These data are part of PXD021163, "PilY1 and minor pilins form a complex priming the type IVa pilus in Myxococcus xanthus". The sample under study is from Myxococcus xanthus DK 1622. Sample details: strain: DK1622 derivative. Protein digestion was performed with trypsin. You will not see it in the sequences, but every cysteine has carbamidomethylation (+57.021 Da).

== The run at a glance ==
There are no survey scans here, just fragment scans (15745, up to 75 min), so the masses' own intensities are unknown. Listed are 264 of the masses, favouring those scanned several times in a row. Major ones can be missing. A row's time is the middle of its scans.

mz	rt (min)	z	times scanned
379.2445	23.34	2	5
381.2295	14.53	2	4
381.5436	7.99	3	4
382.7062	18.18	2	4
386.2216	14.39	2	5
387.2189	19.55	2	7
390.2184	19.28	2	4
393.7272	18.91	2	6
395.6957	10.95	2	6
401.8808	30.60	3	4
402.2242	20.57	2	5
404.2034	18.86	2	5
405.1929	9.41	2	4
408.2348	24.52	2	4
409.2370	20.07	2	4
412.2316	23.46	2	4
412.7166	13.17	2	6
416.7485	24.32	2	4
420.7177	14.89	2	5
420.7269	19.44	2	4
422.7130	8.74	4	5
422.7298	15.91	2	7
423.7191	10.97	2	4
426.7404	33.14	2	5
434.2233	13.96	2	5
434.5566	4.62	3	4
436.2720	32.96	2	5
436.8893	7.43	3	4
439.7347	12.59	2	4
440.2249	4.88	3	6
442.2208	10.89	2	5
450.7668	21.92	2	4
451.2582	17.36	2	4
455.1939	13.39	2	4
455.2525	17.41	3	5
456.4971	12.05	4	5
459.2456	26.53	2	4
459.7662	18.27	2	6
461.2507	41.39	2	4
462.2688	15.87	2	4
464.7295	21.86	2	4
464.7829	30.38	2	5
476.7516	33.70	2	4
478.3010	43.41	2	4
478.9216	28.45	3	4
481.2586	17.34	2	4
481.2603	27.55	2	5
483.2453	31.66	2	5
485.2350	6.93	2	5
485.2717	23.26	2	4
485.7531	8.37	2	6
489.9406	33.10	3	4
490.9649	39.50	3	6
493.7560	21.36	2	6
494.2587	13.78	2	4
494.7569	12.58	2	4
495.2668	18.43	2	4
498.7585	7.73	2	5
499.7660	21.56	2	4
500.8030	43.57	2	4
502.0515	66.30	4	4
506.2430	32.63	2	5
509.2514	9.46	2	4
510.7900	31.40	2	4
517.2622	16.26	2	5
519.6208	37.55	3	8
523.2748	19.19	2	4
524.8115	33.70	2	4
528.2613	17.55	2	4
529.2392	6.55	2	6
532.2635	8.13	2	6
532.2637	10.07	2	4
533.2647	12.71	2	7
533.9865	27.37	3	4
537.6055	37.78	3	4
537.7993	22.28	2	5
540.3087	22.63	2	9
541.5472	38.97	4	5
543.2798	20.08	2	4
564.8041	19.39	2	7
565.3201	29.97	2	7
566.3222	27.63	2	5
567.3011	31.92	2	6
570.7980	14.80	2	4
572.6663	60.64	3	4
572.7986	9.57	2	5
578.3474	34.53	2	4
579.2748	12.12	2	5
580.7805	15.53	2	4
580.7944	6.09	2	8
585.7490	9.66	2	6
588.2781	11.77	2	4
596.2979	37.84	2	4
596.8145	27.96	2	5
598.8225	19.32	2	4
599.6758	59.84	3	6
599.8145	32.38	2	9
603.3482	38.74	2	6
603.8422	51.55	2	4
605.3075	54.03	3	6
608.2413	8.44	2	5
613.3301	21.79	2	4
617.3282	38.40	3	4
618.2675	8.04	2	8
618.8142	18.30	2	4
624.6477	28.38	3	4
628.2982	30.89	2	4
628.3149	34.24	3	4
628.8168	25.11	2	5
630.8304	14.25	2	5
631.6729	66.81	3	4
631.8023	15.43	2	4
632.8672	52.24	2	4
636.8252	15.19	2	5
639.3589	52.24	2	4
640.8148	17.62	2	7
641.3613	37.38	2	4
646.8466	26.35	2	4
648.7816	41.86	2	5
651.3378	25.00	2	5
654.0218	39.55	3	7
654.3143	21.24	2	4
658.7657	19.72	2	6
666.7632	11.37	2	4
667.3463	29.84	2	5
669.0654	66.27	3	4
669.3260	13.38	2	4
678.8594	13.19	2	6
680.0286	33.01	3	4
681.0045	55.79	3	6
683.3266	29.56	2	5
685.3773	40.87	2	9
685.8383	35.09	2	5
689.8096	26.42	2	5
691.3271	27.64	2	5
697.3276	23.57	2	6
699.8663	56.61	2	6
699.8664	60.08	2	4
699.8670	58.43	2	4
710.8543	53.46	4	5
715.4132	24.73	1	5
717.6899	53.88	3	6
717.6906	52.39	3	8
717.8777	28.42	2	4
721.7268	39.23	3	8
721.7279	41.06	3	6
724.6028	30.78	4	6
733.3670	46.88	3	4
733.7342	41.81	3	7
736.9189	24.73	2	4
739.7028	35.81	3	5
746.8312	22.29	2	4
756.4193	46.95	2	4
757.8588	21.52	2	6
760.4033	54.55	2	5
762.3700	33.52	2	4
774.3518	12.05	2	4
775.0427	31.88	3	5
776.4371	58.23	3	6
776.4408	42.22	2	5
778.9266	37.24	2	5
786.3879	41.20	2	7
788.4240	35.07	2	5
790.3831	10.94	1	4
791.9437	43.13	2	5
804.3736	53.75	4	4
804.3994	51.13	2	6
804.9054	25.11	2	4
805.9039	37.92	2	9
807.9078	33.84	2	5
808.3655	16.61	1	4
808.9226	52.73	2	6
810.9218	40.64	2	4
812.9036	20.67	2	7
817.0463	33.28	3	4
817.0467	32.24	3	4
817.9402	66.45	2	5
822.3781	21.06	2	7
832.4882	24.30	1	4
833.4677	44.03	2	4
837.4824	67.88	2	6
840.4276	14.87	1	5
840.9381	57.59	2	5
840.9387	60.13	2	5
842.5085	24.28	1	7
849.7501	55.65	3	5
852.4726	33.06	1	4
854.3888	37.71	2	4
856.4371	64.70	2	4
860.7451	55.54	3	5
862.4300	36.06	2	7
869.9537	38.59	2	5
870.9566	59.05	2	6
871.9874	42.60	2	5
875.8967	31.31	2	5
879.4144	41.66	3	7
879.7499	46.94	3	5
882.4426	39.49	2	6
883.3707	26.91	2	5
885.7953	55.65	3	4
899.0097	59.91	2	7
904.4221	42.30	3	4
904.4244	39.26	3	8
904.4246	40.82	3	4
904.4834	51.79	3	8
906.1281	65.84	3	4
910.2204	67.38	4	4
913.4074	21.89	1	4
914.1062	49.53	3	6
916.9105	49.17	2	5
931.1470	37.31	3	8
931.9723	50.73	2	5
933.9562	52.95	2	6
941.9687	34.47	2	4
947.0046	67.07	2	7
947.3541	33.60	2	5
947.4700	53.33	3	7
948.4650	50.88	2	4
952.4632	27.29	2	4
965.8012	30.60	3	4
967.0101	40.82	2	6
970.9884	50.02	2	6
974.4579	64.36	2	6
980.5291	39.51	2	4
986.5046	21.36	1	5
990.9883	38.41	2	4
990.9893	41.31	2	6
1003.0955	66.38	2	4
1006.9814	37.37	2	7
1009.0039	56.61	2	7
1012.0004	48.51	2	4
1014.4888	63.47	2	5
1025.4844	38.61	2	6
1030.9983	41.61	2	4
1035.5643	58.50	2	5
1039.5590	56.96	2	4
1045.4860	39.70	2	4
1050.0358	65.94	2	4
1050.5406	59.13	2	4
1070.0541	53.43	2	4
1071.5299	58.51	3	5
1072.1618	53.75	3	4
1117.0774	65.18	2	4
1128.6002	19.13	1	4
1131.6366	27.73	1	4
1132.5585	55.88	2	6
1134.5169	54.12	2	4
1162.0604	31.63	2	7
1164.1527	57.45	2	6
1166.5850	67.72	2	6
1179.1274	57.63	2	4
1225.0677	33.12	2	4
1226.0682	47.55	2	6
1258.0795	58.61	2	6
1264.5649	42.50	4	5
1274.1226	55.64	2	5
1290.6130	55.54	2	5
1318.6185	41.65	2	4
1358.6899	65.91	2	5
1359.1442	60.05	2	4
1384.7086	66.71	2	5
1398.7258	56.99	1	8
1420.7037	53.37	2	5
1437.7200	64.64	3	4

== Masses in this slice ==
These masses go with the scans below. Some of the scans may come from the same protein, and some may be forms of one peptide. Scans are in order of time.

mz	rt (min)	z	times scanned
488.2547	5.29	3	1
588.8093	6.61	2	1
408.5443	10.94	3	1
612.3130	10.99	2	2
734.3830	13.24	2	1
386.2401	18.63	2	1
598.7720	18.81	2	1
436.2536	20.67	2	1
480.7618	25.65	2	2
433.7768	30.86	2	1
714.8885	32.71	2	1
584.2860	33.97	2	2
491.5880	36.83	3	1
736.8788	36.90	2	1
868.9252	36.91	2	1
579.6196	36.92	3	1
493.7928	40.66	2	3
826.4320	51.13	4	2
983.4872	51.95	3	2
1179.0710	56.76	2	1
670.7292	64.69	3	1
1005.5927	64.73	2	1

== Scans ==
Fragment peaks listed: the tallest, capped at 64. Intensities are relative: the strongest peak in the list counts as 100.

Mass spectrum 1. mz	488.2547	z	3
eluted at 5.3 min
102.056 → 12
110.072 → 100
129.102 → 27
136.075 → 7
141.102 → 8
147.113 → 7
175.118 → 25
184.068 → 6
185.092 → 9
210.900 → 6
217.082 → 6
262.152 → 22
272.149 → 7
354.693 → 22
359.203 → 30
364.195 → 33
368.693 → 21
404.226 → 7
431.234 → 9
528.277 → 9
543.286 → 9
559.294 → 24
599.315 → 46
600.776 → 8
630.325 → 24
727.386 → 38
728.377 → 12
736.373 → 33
Fragment matches: y1 175.12 | y4 431.23 | y5 559.29 | y6 630.33 | y7 727.39 | y7^2 364.20 | b4 528.28 | b5 599.32 | b6 736.37 | b6^2 368.69 | Imm-E 102.06 | Imm-H 110.07
Candidate peptides:
- RIEEAHPAQQAGR (prob. 99%)

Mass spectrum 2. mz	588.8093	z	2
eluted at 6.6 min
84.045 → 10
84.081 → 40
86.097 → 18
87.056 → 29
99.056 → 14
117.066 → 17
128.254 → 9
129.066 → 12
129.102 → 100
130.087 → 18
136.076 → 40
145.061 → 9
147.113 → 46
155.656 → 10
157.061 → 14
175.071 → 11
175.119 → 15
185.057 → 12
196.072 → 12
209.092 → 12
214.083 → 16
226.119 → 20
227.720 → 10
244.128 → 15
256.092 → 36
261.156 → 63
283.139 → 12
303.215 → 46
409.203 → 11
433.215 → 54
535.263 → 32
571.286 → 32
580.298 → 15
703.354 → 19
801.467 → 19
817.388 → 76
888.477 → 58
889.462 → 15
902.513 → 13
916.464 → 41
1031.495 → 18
Fragment matches: y1 147.11 | y2 261.16 | b5 535.26 | b7 703.35 | b8 817.39 | b8^2 409.20 | b9 916.46 | y1-H2O 129.10 | y1-NH3 130.09 | y2-NH3 244.13 | prec-NH3^2 580.30 | internal-PAN 283.14 | Imm-K-NH3 84.08 | Imm-N 87.06 | Imm-Y 136.08
Candidate peptides:
- GRGYTPANVNK (prob. 99%)

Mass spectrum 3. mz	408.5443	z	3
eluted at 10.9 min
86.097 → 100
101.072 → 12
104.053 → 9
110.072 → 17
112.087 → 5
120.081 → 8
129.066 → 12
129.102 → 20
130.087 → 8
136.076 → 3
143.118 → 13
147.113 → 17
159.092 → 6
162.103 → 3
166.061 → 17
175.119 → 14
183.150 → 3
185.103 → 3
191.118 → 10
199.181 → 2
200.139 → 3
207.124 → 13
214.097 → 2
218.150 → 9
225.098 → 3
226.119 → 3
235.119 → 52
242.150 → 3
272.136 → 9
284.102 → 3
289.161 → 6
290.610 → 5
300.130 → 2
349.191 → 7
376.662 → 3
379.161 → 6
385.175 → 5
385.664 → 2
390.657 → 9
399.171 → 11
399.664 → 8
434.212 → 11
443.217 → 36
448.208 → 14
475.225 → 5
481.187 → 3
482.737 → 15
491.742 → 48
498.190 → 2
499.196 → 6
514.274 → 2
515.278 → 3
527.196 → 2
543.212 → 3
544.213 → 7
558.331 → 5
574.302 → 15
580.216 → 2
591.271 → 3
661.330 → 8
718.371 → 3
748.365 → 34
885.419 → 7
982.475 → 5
Fragment matches: y1 147.11 | y2 218.15 | y3 349.19 | y5 574.30 | y6 661.33 | y7 748.37 | y8 885.42 | y8^2 443.22 | y9 982.48 | y9^2 491.74 | b2 129.07 | b3 242.15 | y1-H2O 129.10 | y1-NH3 130.09 | y2-H2O 200.14 | y8-H2O^2 434.21 | y9-H2O^2 482.74 | a2 101.07 | internal-PH-CO 207.12 | internal-HS 225.10 | internal-PQ 226.12 | internal-PH 235.12 | Imm-L/I 86.10 | Imm-M 104.05 | Imm-H 110.07
Candidate peptides:
- AGIPHSSPQMAK (prob. 99%)

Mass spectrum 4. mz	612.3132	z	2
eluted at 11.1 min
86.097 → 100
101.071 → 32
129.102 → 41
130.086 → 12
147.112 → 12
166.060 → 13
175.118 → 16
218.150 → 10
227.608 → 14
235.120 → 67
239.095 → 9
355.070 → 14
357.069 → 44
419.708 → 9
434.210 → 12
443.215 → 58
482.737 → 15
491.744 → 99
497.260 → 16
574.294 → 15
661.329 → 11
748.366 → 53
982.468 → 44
Same neutral mass as scan 3, at another charge and at about the same time. The peaks in common include scan 3's y1, y2, y5, y6, y7, y8^2, y9 and y9^2.
Fragment matches: y1 147.11 | y2 218.15 | y5 574.29 | y6 661.33 | y7 748.37 | y8^2 443.22 | y9 982.47 | y9^2 491.74 | y1-H2O 129.10 | y1-NH3 130.09 | y8-H2O^2 434.21 | y9-H2O^2 482.74 | a2 101.07 | internal-PH 235.12 | Imm-L/I 86.10
Candidate peptides:
- AGIPHSSPQMAK (prob. 99%)

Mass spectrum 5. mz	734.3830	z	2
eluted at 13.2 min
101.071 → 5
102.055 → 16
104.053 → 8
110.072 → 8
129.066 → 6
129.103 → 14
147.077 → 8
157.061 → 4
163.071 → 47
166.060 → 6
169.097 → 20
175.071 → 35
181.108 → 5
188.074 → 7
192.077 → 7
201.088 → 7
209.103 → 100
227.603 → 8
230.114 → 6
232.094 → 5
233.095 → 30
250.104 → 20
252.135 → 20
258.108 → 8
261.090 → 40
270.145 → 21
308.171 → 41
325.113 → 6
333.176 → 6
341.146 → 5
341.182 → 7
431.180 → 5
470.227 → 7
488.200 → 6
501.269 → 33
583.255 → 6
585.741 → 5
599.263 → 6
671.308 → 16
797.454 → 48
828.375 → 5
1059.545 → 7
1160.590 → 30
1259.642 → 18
Fragment matches: y3 333.18 | y5 501.27 | y8 797.45 | y10 1059.55 | y11 1160.59 | y12 1259.64 | b2 209.10 | b3 308.17 | b6 671.31 | y1-H2O 129.10 | a2 181.11 | internal-AG-CO 101.07 | internal-AG 129.07 | internal-PA 169.10 | internal-AGE 258.11 | Imm-E 102.06 | Imm-H 110.07
Candidate peptides:
- AHVTFDPAKPAGEK (prob. 90%)

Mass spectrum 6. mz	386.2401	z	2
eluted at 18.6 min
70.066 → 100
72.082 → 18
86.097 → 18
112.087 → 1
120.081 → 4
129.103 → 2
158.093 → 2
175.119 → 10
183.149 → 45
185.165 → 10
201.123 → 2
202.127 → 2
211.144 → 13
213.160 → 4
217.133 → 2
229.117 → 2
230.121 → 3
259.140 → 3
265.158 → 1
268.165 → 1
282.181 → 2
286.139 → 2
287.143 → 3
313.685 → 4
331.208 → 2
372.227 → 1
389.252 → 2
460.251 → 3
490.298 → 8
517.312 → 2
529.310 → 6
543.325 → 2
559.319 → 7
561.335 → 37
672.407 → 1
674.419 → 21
Fragment matches: y1 175.12 | y3 389.25 | y4 490.30 | y5 561.34 | y6 674.42 | b2 211.14 | b3 282.18 | y1-NH3 158.09 | y2-NH3 259.14 | y3-NH3 372.23 | y5-H2O 543.33 | a2 183.15 | Imm-P 70.07 | Imm-L/I 86.10 | Imm-R-NH3 112.09
Candidate peptides:
- PLATLTR (prob. 85%)
- something unlisted (prob. 15%)

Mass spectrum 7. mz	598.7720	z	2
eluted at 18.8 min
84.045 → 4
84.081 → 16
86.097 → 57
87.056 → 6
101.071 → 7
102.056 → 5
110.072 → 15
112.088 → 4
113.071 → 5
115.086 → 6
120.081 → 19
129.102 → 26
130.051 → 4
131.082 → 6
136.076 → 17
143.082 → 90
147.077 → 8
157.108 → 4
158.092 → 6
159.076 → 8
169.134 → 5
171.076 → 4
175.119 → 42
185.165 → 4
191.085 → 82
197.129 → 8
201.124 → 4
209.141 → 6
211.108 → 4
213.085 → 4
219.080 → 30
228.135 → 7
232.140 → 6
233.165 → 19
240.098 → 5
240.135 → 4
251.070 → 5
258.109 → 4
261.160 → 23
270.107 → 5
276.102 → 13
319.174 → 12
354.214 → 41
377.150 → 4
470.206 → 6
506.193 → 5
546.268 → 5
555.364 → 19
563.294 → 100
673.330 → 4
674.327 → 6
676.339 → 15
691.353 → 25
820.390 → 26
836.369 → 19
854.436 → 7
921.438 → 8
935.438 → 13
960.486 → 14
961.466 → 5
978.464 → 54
Fragment matches: y1 175.12 | y2 232.14 | y3 319.17 | y5 563.29 | y6 691.35 | y7 820.39 | y8 921.44 | y9 978.46 | b2 219.08 | b3 276.10 | b4 377.15 | b5 506.19 | y1-H2O 157.11 | y1-NH3 158.09 | y5-NH3 546.27 | y6-NH3 674.33 | a2 191.09 | internal-GT-CO 131.08 | internal-GT 159.08 | internal-EQ-H2O 240.10 | internal-EQ 258.11 | Imm-E-H2O 84.05 | Imm-Q 101.07 | Imm-E 102.06 | Imm-R-NH3 112.09 | Imm-F 120.08
Candidate peptides:
- SMGTEQPFSGR (prob. 99%)

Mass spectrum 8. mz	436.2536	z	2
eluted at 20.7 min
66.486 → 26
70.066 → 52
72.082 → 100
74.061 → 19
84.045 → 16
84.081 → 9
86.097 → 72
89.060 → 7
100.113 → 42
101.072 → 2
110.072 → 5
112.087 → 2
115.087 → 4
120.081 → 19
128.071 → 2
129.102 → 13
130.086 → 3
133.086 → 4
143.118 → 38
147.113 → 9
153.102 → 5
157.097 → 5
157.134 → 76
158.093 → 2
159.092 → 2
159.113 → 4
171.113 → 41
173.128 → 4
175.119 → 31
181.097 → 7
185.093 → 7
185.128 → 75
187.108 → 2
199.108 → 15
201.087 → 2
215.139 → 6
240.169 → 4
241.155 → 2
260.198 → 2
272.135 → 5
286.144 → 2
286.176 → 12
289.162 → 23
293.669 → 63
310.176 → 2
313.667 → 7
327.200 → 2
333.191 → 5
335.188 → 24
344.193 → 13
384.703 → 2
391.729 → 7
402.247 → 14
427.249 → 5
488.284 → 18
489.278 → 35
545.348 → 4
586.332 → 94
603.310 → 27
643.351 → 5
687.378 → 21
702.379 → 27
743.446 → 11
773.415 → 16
Fragment matches: y1 175.12 | y3 289.16 | y4 402.25 | y5 489.28 | y6 586.33 | y6^2 293.67 | y7 687.38 | y7^2 344.19 | b2 185.13 | b3 286.18 | y1-NH3 158.09 | y3-NH3 272.14 | y7-H2O^2 335.19 | y8-H2O^2 391.73 | a2 157.13 | prec-H2O^2 427.25 | internal-IG-CO 143.12 | internal-PS-CO 157.10 | internal-IG 171.11 | internal-TP-H2O 181.10 | internal-PS 185.09 | internal-TP 199.11 | internal-LT 215.14 | Imm-P 70.07 | Imm-T 74.06 | Imm-L/I 86.10 | Imm-R-NH3 112.09
Candidate peptides:
- ALTPSIGGR (prob. 99%)

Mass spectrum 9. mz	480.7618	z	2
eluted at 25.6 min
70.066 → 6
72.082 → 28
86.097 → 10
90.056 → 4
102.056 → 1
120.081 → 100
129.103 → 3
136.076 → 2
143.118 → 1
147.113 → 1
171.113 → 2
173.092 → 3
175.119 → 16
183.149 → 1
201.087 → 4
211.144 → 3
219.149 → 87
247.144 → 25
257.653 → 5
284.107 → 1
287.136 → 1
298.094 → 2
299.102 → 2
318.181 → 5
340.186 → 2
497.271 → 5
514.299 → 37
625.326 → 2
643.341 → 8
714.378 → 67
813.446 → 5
Fragment matches: y1 175.12 | y4 514.30 | y4^2 257.65 | y5 643.34 | y6 714.38 | y7 813.45 | b2 247.14 | b3 318.18 | y2-NH3 287.14 | y4-NH3 497.27 | y5-H2O 625.33 | a2 219.15 | internal-VA-CO 143.12 | internal-VA 171.11 | internal-AE-CO 173.09 | internal-PL-CO 183.15 | internal-AE 201.09 | internal-PL 211.14 | internal-EPL 340.19 | Imm-P 70.07 | Imm-V 72.08 | Imm-L/I 86.10 | Imm-E 102.06 | Imm-F 120.08
Candidate peptides:
- FVAEPLER (prob. 99%)

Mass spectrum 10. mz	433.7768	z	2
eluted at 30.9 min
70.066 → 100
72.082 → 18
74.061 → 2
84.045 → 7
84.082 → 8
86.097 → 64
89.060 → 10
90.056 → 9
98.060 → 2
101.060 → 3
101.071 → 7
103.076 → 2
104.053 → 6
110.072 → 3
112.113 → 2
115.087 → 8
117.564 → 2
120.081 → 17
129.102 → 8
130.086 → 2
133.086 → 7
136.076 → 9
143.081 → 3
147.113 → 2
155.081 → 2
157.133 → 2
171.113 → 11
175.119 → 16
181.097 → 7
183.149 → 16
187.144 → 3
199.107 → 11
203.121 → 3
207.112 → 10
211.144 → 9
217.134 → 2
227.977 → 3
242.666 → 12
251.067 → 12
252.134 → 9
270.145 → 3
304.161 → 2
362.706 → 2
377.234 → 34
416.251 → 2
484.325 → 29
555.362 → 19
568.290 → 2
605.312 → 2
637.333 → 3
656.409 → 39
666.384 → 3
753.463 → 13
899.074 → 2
Fragment matches: y1 175.12 | y4 484.33 | y4^2 242.67 | y5 555.36 | y6 656.41 | y7 753.46 | y7^2 377.23 | b2 211.14 | a2 183.15 | internal-PT-CO 171.11 | internal-PT-H2O 181.10 | internal-PT 199.11 | internal-PTA-H2O 252.13 | internal-PTA 270.15 | Imm-P 70.07 | Imm-V 72.08 | Imm-T 74.06 | Imm-L/I 86.10
Candidate peptides:
- LPTAPVLR (prob. 99%)

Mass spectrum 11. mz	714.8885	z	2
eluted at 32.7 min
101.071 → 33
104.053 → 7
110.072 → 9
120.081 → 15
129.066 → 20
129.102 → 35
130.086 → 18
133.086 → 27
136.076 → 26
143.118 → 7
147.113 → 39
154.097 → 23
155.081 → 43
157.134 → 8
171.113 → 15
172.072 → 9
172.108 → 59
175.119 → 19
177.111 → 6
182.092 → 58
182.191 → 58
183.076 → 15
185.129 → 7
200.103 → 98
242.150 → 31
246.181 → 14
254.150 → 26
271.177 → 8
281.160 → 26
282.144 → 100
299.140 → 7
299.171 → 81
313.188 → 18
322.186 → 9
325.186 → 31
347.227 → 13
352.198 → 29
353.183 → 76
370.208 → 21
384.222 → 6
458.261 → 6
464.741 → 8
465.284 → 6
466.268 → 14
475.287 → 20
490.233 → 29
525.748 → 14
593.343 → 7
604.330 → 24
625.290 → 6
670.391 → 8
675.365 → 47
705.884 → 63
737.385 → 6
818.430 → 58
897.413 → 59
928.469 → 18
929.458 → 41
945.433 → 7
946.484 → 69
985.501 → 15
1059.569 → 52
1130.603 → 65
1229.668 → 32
Fragment matches: y1 147.11 | y2 246.18 | y10 1059.57 | y11 1130.60 | y12 1229.67 | b2 200.10 | b3 299.17 | b4 370.21 | y1-H2O 129.10 | y1-NH3 130.09 | b2-H2O 182.09 | b2-NH3 183.08 | b3-H2O 281.16 | b3-NH3 282.14 | b4-H2O 352.20 | b4-NH3 353.18 | a1 101.07 | a2 172.11 | a3 271.18 | prec-H2O^2 705.88 | internal-AV-CO 143.12 | internal-AV 171.11 | internal-AVA 242.15 | internal-AVAA 313.19
Candidate peptides:
- QAVAAEVTNVEAVK (prob. 90%)

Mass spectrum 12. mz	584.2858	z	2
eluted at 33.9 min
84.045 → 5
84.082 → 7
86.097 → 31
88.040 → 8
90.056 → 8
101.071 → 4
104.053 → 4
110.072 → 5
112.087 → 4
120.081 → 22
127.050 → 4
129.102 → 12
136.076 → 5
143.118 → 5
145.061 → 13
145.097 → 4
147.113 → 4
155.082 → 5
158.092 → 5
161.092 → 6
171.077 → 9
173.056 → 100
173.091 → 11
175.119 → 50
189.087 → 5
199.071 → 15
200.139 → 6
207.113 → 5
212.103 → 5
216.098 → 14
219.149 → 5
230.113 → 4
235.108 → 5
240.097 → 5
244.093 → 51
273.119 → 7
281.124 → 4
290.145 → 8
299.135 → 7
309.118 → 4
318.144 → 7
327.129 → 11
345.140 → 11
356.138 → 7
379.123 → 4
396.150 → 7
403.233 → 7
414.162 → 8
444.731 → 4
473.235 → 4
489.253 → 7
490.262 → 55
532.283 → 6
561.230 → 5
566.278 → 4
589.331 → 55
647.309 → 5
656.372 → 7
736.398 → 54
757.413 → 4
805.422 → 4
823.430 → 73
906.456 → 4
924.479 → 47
Fragment matches: y1 175.12 | y2 290.15 | y3 403.23 | y4 490.26 | y5 589.33 | y6 736.40 | y7 823.43 | y8 924.48 | b2 173.06 | b3 244.09 | b4 345.14 | y1-NH3 158.09 | y2-NH3 273.12 | y4-NH3 473.24 | y7-H2O 805.42 | y9-H2O^2 489.25 | b4-H2O 327.13 | b5-H2O 414.16 | b6-H2O 561.23 | a1 88.04 | a2 145.06 | a3 216.10 | internal-AT-CO 145.10 | internal-AT-H2O 155.08 | internal-TS-CO 161.09 | internal-TS-H2O 171.08 | internal-AT 173.09 | internal-TS 189.09 | internal-SF-CO 207.11 | internal-GAT-H2O 212.10 | internal-GAT 230.11 | internal-SF 235.11 | Imm-L/I 86.10 | Imm-R-NH3 112.09 | Imm-F 120.08
Candidate peptides:
- DGATSFVSLDR (prob. 99%)

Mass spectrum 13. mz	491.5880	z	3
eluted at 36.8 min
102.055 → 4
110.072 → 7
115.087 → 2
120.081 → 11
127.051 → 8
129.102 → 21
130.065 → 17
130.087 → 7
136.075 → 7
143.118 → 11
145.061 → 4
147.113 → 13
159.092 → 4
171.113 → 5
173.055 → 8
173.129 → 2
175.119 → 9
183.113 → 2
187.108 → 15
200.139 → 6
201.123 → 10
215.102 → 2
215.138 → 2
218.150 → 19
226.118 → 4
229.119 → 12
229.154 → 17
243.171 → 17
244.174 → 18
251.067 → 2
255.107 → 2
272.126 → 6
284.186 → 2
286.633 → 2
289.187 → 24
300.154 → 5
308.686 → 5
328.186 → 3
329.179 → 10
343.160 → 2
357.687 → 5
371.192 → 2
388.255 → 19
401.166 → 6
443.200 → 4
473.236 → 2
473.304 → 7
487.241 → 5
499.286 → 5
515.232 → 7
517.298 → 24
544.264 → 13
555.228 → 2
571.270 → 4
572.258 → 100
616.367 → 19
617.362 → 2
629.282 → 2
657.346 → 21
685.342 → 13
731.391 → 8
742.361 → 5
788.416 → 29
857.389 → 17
Fragment matches: y1 147.11 | y2 218.15 | y3 289.19 | y4 388.26 | y5 517.30 | y6 616.37 | y6^2 308.69 | y7 731.39 | y8 788.42 | b4 515.23 | b5 572.26 | b5^2 286.63 | b6 685.34 | b7 742.36 | b8 857.39 | y1-H2O 129.10 | y1-NH3 130.09 | y2-H2O 200.14 | y2-NH3 201.12 | y5-H2O 499.29 | y7-NH3^2 357.69 | b2-NH3 255.11 | b5-NH3 555.23 | a4 487.24 | a5 544.26 | a6 657.35 | internal-GI-CO 143.12 | internal-GD-CO 145.06 | internal-GI 171.11 | internal-GD 173.06 | internal-DV-CO 187.11 | internal-DV 215.10 | internal-VE 229.12 | internal-GDV 272.13 | internal-EVA 300.15 | internal-VEV 328.19 | internal-GIGD 343.16 | internal-EVAA 371.19 | internal-GDVE 401.17 | Imm-E 102.06 | Imm-W 159.09
Candidate peptides:
- DRGWGIGDVEVAAK (prob. 99%)

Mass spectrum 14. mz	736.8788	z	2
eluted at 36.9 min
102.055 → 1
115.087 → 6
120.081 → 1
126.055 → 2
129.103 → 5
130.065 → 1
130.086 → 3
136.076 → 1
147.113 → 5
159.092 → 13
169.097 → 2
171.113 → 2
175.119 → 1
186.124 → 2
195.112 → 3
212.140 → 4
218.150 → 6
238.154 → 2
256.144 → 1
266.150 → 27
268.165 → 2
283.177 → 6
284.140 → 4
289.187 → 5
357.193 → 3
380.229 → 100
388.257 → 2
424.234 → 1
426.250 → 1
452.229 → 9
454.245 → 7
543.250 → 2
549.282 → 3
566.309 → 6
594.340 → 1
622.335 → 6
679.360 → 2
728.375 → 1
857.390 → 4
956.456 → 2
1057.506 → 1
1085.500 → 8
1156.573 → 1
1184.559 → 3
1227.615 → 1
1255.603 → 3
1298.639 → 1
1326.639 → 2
The same neutral mass as scan 13, at another charge and at about the same time. The peaks in common include scan 13's b8, y1, y2, y3 and y4.
Fragment matches: y1 147.11 | y2 218.15 | y3 289.19 | y4 388.26 | y13^2 679.36 | b8 857.39 | b9 956.46 | b10 1085.50 | b10^2 543.25 | b11 1184.56 | b12 1255.60 | b13 1326.64 | y1-H2O 129.10 | y1-NH3 130.09 | y7-H2O^2 357.19 | a10 1057.51 | a11 1156.57 | a12 1227.62 | a13 1298.64 | Imm-E 102.06 | Imm-W 159.09
Candidate peptides:
- DRGWGIGDVEVAAK (prob. 99%)

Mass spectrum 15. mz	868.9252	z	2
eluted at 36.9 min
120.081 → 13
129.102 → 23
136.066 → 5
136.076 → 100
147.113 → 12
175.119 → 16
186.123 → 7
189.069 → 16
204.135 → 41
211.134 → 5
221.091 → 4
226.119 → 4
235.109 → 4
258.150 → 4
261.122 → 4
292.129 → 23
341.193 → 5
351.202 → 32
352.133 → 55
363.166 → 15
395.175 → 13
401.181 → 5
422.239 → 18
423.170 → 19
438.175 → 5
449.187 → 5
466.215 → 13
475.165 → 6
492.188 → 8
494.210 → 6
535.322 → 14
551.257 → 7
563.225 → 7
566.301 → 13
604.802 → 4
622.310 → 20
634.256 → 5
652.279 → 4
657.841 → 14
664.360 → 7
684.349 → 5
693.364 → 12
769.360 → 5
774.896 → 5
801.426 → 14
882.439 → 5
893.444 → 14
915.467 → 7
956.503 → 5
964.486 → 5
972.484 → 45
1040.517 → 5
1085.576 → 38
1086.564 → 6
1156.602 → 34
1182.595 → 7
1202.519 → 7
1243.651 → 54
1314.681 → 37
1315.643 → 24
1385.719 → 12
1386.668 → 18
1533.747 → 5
Fragment matches: y1 147.11 | y2 204.14 | y3 351.20 | y4 422.24 | y5 535.32 | y6 664.36 | y7 801.43 | y8 915.47 | y9 972.48 | y10 1085.58 | y11 1156.60 | y12 1243.65 | y13 1314.68 | y13^2 657.84 | y14 1385.72 | y14^2 693.36 | y15^2 774.90 | b2 189.07 | b3 352.13 | b4 423.17 | b5 494.21 | b7 652.28 | b12 1202.52 | b14 1386.67 | y1-H2O 129.10 | y2-H2O 186.12 | y14-H2O^2 684.35 | b6-H2O 563.23 | b7-H2O 634.26 | a4 395.18 | a5 466.22 | internal-GY 221.09 | internal-YA 235.11 | internal-GYA 292.13 | internal-GYAA 363.17 | internal-GNHE 438.18 | Imm-F 120.08 | Imm-Y 136.08
Candidate peptides:
- MGYAASALGNHELAFGK (prob. 99%)

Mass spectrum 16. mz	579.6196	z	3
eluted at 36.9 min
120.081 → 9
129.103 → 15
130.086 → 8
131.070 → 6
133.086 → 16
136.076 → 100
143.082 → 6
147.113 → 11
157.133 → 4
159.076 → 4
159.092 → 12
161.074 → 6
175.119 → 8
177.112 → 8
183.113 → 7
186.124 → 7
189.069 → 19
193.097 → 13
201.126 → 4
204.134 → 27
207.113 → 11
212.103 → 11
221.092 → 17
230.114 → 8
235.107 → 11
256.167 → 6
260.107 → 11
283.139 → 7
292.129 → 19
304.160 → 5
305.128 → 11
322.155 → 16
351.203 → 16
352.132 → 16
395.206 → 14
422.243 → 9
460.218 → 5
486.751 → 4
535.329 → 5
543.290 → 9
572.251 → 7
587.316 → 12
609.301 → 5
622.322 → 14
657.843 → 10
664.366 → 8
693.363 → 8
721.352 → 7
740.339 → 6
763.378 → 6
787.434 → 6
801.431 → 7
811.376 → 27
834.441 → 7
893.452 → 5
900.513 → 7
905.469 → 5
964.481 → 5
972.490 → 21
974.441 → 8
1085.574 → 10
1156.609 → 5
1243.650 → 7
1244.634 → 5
The same neutral mass as scan 15, in a different charge state and at about the same time. Shared peaks include scan 15's y6, y7, y9, y10, y11, y12, y13^2 and y14^2.
Fragment matches: y1 147.11 | y2 204.13 | y3 351.20 | y4 422.24 | y5 535.33 | y6 664.37 | y7 801.43 | y9 972.49 | y9^2 486.75 | y10 1085.57 | y10^2 543.29 | y11 1156.61 | y12 1243.65 | y12^2 622.32 | y13^2 657.84 | y14^2 693.36 | b2 189.07 | b3 352.13 | y1-H2O 129.10 | y1-NH3 130.09 | y2-H2O 186.12 | a2 161.07 | internal-AA 143.08 | internal-AS 159.08 | internal-GY-CO 193.10 | internal-YA-CO 207.11 | internal-AAS-H2O 212.10 | internal-GY 221.09 | internal-AAS 230.11 | internal-YA 235.11 | internal-GYA 292.13 | Imm-F 120.08 | Imm-Y 136.08
Candidate peptides:
- MGYAASALGNHELAFGK (prob. 99%)

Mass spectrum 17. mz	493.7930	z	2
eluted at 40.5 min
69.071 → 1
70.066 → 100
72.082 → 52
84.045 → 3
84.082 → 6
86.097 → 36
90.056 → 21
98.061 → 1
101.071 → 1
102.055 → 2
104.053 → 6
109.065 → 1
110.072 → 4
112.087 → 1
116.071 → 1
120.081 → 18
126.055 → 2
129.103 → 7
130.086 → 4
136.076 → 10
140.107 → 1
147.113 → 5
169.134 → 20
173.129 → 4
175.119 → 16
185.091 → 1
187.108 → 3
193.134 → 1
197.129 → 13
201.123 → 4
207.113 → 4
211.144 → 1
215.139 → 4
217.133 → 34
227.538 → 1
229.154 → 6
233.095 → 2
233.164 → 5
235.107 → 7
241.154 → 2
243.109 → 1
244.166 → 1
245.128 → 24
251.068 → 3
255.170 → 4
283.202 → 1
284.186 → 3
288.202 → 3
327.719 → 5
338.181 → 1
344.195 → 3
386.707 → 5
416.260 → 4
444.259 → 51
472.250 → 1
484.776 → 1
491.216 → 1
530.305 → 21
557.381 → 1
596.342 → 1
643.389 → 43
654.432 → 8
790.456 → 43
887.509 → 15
Fragment matches: y1 175.12 | y2 288.20 | y3 416.26 | y4 530.31 | y5 643.39 | y6 790.46 | y7 887.51 | y7^2 444.26 | b2 197.13 | b3 344.20 | a2 169.13 | internal-PF-CO 217.13 | internal-NQ 243.11 | internal-PF 245.13 | Imm-P 70.07 | Imm-V 72.08 | Imm-Q-NH3 84.05 | Imm-L/I 86.10 | Imm-Q 101.07 | Imm-R-NH3 112.09 | Imm-F 120.08
Candidate peptides:
- VPFINQLR (prob. 99%)

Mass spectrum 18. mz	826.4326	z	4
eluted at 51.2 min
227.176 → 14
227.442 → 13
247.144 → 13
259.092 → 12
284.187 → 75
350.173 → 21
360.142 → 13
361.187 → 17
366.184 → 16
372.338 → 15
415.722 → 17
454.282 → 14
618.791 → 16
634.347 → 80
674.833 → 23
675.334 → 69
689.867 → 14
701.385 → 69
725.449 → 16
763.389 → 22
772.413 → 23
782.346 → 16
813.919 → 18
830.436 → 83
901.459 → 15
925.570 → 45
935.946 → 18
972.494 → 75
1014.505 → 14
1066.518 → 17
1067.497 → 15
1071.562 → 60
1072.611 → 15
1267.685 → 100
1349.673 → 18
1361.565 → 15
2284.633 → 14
Fragment matches: y6 701.39 | y7 772.41 | y8 901.46 | y9 972.49 | y10 1071.56 | y12 1267.69 | y12^2 634.35 | y14^2 763.39 | y15^2 813.92 | y17^2 935.95 | y19^2 1066.52 | b2 227.18 | b6 725.45 | b8 925.57 | y13-H2O^2 689.87 | b8-H2O^2 454.28 | b14-NH3^2 830.44 | internal-VF 247.14 | internal-EE 259.09 | internal-ETE 360.14 | internal-FVN 361.19
Candidate peptides:
- IIKEQLTVFVNFDETEEPVVAEAPKEEAK (prob. 90%)

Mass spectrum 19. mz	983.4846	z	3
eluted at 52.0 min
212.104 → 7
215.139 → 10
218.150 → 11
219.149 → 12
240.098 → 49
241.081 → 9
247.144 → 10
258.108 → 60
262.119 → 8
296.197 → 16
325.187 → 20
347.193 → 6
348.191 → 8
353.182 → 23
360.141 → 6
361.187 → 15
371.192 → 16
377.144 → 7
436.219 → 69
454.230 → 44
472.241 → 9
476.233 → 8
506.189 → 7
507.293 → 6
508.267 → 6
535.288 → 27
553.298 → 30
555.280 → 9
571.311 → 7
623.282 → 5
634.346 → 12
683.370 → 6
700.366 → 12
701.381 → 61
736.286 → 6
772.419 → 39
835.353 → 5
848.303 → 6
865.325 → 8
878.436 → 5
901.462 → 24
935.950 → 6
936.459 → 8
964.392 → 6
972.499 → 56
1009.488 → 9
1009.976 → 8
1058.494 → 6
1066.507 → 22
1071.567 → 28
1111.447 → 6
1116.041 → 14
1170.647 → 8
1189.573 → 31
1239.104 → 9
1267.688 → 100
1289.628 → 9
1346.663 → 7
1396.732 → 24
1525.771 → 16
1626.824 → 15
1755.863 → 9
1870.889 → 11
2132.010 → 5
Compared with scan 18, this peptide measures about 354.27 Da lighter. Shared peaks include scan 18's y7, y8, y9, y10, y12, y12^2, y17^2 and y19^2. Moved by the same mass: scan 18's b8 to 571.31 (b5 here).
Fragment matches: y2 218.15 | y3 347.19 | y4 476.23 | y6 701.38 | y7 772.42 | y8 901.46 | y9 972.50 | y10 1071.57 | y11 1170.65 | y12 1267.69 | y12^2 634.35 | y13 1396.73 | y14 1525.77 | y15 1626.82 | y16 1755.86 | y16^2 878.44 | y17 1870.89 | y17^2 935.95 | y18^2 1009.49 | y19 2132.01 | y19^2 1066.51 | y20^2 1116.04 | y21^2 1189.57 | y22^2 1239.10 | y23^2 1289.63 | b2 258.11 | b3 371.19 | b4 472.24 | b5 571.31 | y6-H2O 683.37 | b2-H2O 240.10 | b2-NH3 241.08 | b3-H2O 353.18 | b4-H2O 454.23 | b5-H2O 553.30 | b6-H2O 700.37 | internal-LT 215.14 | internal-VF-CO 219.15 | internal-VF 247.14 | internal-NF 262.12 | internal-PVV 296.20 | internal-TVF 348.19 | internal-ETE 360.14 | internal-FVN 361.19 | internal-NFD 377.14 | internal-NFDE 506.19 | internal-PKEEA 555.28 | y17^2 isotope 936.46
Candidate peptides:
- EQLTVFVNFDETEEPVVAEAPKEEAK (prob. 99%)

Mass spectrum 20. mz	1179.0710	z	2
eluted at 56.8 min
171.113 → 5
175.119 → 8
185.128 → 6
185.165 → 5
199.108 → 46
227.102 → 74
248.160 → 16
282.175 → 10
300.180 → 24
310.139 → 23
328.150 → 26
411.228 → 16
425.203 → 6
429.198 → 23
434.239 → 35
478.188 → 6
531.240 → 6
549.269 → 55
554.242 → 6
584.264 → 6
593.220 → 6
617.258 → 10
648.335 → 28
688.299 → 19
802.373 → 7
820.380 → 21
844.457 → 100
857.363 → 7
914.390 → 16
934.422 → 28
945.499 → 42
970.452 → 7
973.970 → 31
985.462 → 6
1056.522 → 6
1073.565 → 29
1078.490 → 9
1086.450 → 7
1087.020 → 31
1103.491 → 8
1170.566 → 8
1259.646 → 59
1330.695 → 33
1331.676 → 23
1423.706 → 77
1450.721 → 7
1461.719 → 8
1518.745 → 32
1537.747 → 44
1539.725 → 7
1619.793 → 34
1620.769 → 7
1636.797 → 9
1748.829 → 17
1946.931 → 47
Fragment matches: y2 248.16 | y3 434.24 | y4 549.27 | y5 648.34 | y7 844.46 | y8 945.50 | y9 1073.57 | y10 1259.65 | y11 1330.70 | y12 1461.72 | y13 1518.75 | y14 1619.79 | y15 1748.83 | y17 1946.93 | y17^2 973.97 | y19^2 1087.02 | b2 185.13 | b4 411.23 | y9-NH3 1056.52 | y19-NH3^2 1078.49 | prec-NH3^2 1170.57 | internal-PT-CO 171.11 | internal-PT 199.11 | internal-PE 227.10 | internal-EPT-H2O 310.14 | internal-EPT 328.15 | internal-PEPT 425.20 | internal-PTET 429.20 | internal-PEPTE 554.24 | internal-PTETGM 617.26
Candidate peptides:
- LAPEPTETGMAWQTPVVDWTK (prob. 90%)

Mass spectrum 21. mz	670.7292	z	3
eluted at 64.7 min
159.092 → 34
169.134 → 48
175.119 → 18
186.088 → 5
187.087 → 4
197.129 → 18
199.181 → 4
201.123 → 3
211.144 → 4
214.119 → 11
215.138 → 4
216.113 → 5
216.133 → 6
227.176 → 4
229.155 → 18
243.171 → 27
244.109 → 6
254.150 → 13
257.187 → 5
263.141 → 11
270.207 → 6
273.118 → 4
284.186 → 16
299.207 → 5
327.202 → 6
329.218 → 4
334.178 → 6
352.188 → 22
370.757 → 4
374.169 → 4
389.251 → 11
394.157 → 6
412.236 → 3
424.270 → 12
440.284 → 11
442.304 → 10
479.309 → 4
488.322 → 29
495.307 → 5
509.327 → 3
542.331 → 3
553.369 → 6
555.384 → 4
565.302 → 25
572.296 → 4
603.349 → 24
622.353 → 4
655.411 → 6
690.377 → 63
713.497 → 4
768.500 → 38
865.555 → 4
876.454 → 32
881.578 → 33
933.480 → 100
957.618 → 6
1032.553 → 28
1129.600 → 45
Fragment matches: y1 175.12 | y3 389.25 | y4 488.32 | y5 603.35 | y6 690.38 | y7 876.45 | y8 933.48 | y9 1032.55 | y10 1129.60 | y10^2 565.30 | b2 216.13 | b3 329.22 | b4 442.30 | b5 555.38 | b8 768.50 | b9 881.58 | internal-PV-CO 169.13 | internal-PV 197.13 | internal-LL-CO 199.18 | internal-VT 201.12 | internal-LP 211.14 | internal-GGV 214.12 | internal-TL 215.14 | internal-GW-CO 216.11 | internal-LL 227.18 | internal-GW 244.11 | internal-PVG 254.15 | internal-LGGV 327.20 | Imm-W 159.09
Candidate peptides:
- SKLLLGGVLPVGWSDVTLR (prob. 99%)

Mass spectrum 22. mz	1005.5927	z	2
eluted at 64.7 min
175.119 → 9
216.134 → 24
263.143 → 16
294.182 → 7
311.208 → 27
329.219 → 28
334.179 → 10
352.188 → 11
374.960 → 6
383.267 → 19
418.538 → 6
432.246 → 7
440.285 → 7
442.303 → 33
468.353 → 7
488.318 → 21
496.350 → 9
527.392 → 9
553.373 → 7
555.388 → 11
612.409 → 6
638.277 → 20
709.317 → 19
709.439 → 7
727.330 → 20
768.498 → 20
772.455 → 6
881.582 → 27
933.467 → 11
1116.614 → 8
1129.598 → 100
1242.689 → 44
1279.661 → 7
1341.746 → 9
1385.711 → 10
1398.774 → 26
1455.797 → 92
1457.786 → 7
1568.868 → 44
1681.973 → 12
Same neutral mass as scan 21, at another charge and at about the same time. The peaks in common include that scan's b3, b4, b5, b8, b9, y1, y4 and y10.
Fragment matches: y1 175.12 | y4 488.32 | y10 1129.60 | y11 1242.69 | y12 1341.75 | y13 1398.77 | y14 1455.80 | y15 1568.87 | y16 1681.97 | b2 216.13 | b3 329.22 | b4 442.30 | b5 555.39 | b6 612.41 | b8 768.50 | b9 881.58 | b3-H2O 311.21 | a5 527.39 | internal-KLLL 468.35
Candidate peptides:
- SKLLLGGVLPVGWSDVTLR (prob. 99%)

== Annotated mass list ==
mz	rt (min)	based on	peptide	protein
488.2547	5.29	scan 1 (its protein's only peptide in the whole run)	RIEEAHPAQQAGR	Permease (Q1DEF9) (rests on one peptide)
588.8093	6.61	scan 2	GRGYTPANVNK	rpoA
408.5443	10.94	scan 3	AGIPHSSPQMAK	5'-nucleotidase family protein (Q1D9I3)
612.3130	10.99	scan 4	AGIPHSSPQMAK	5'-nucleotidase family protein (Q1D9I3)
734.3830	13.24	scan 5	AHVTFDPAKPAGEK	5'-nucleotidase family protein (Q1D9I3)
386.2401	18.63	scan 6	PLATLTR	-
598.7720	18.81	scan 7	SMGTEQPFSGR	Transporter (Q1CWY2)
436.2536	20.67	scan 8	ALTPSIGGR	Uncharacterized protein (Q1DD43)
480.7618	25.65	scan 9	FVAEPLER	rpoA
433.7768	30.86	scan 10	LPTAPVLR	Transporter (Q1CWY2)
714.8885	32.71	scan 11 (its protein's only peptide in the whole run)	QAVAAEVTNVEAVK	Uncharacterized protein (Q1DD93) (rests on one peptide)
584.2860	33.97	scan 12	DGATSFVSLDR	5'-nucleotidase family protein (Q1D9I3)
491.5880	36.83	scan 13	DRGWGIGDVEVAAK	Transporter (Q1CWY2)
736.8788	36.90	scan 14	DRGWGIGDVEVAAK	Transporter (Q1CWY2)
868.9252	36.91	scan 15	MGYAASALGNHELAFGK	5'-nucleotidase family protein (Q1D9I3)
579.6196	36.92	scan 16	MGYAASALGNHELAFGK	5'-nucleotidase family protein (Q1D9I3)
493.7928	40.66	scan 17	VPFINQLR	Transporter (Q1CWY2)
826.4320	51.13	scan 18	IIKEQLTVFVNFDETEEPVVAEAPKEEAK	rpoA
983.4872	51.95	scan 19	EQLTVFVNFDETEEPVVAEAPKEEAK	rpoA
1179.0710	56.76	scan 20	LAPEPTETGMAWQTPVVDWTK	5'-nucleotidase family protein (Q1D9I3)
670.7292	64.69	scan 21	SKLLLGGVLPVGWSDVTLR	Uncharacterized protein (Q1DD43)
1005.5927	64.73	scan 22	SKLLLGGVLPVGWSDVTLR	Uncharacterized protein (Q1DD43)

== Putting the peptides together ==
- Scans 2, 9, 18 and 19: 4 peptides of DNA-directed RNA polymerase subunit alpha (rpoA, Q1D748). These scans cover residues 33-40, 155-165 and 226-254 of its 340 residues.
- Scans 3, 4, 5, 12, 15, 16 and 20: 5 peptides of 5'-nucleotidase family protein (MXAN_2470, Q1D9I3). These scans cover residues 134-150, 280-290, 298-311, 355-366 and 478-498 of its 513 residues.
- Scans 7, 10, 13, 14 and 17: 4 peptides of Transporter (MXAN_6976, Q1CWY2). These scans cover residues 2-12, 74-87, 110-117 and 247-254 of its 271 residues.
- Scans 8, 21 and 22: 2 peptides of Uncharacterized protein (MXAN_1170, Q1DD43). These scans cover residues 40-58 and 126-134 of its 141 residues.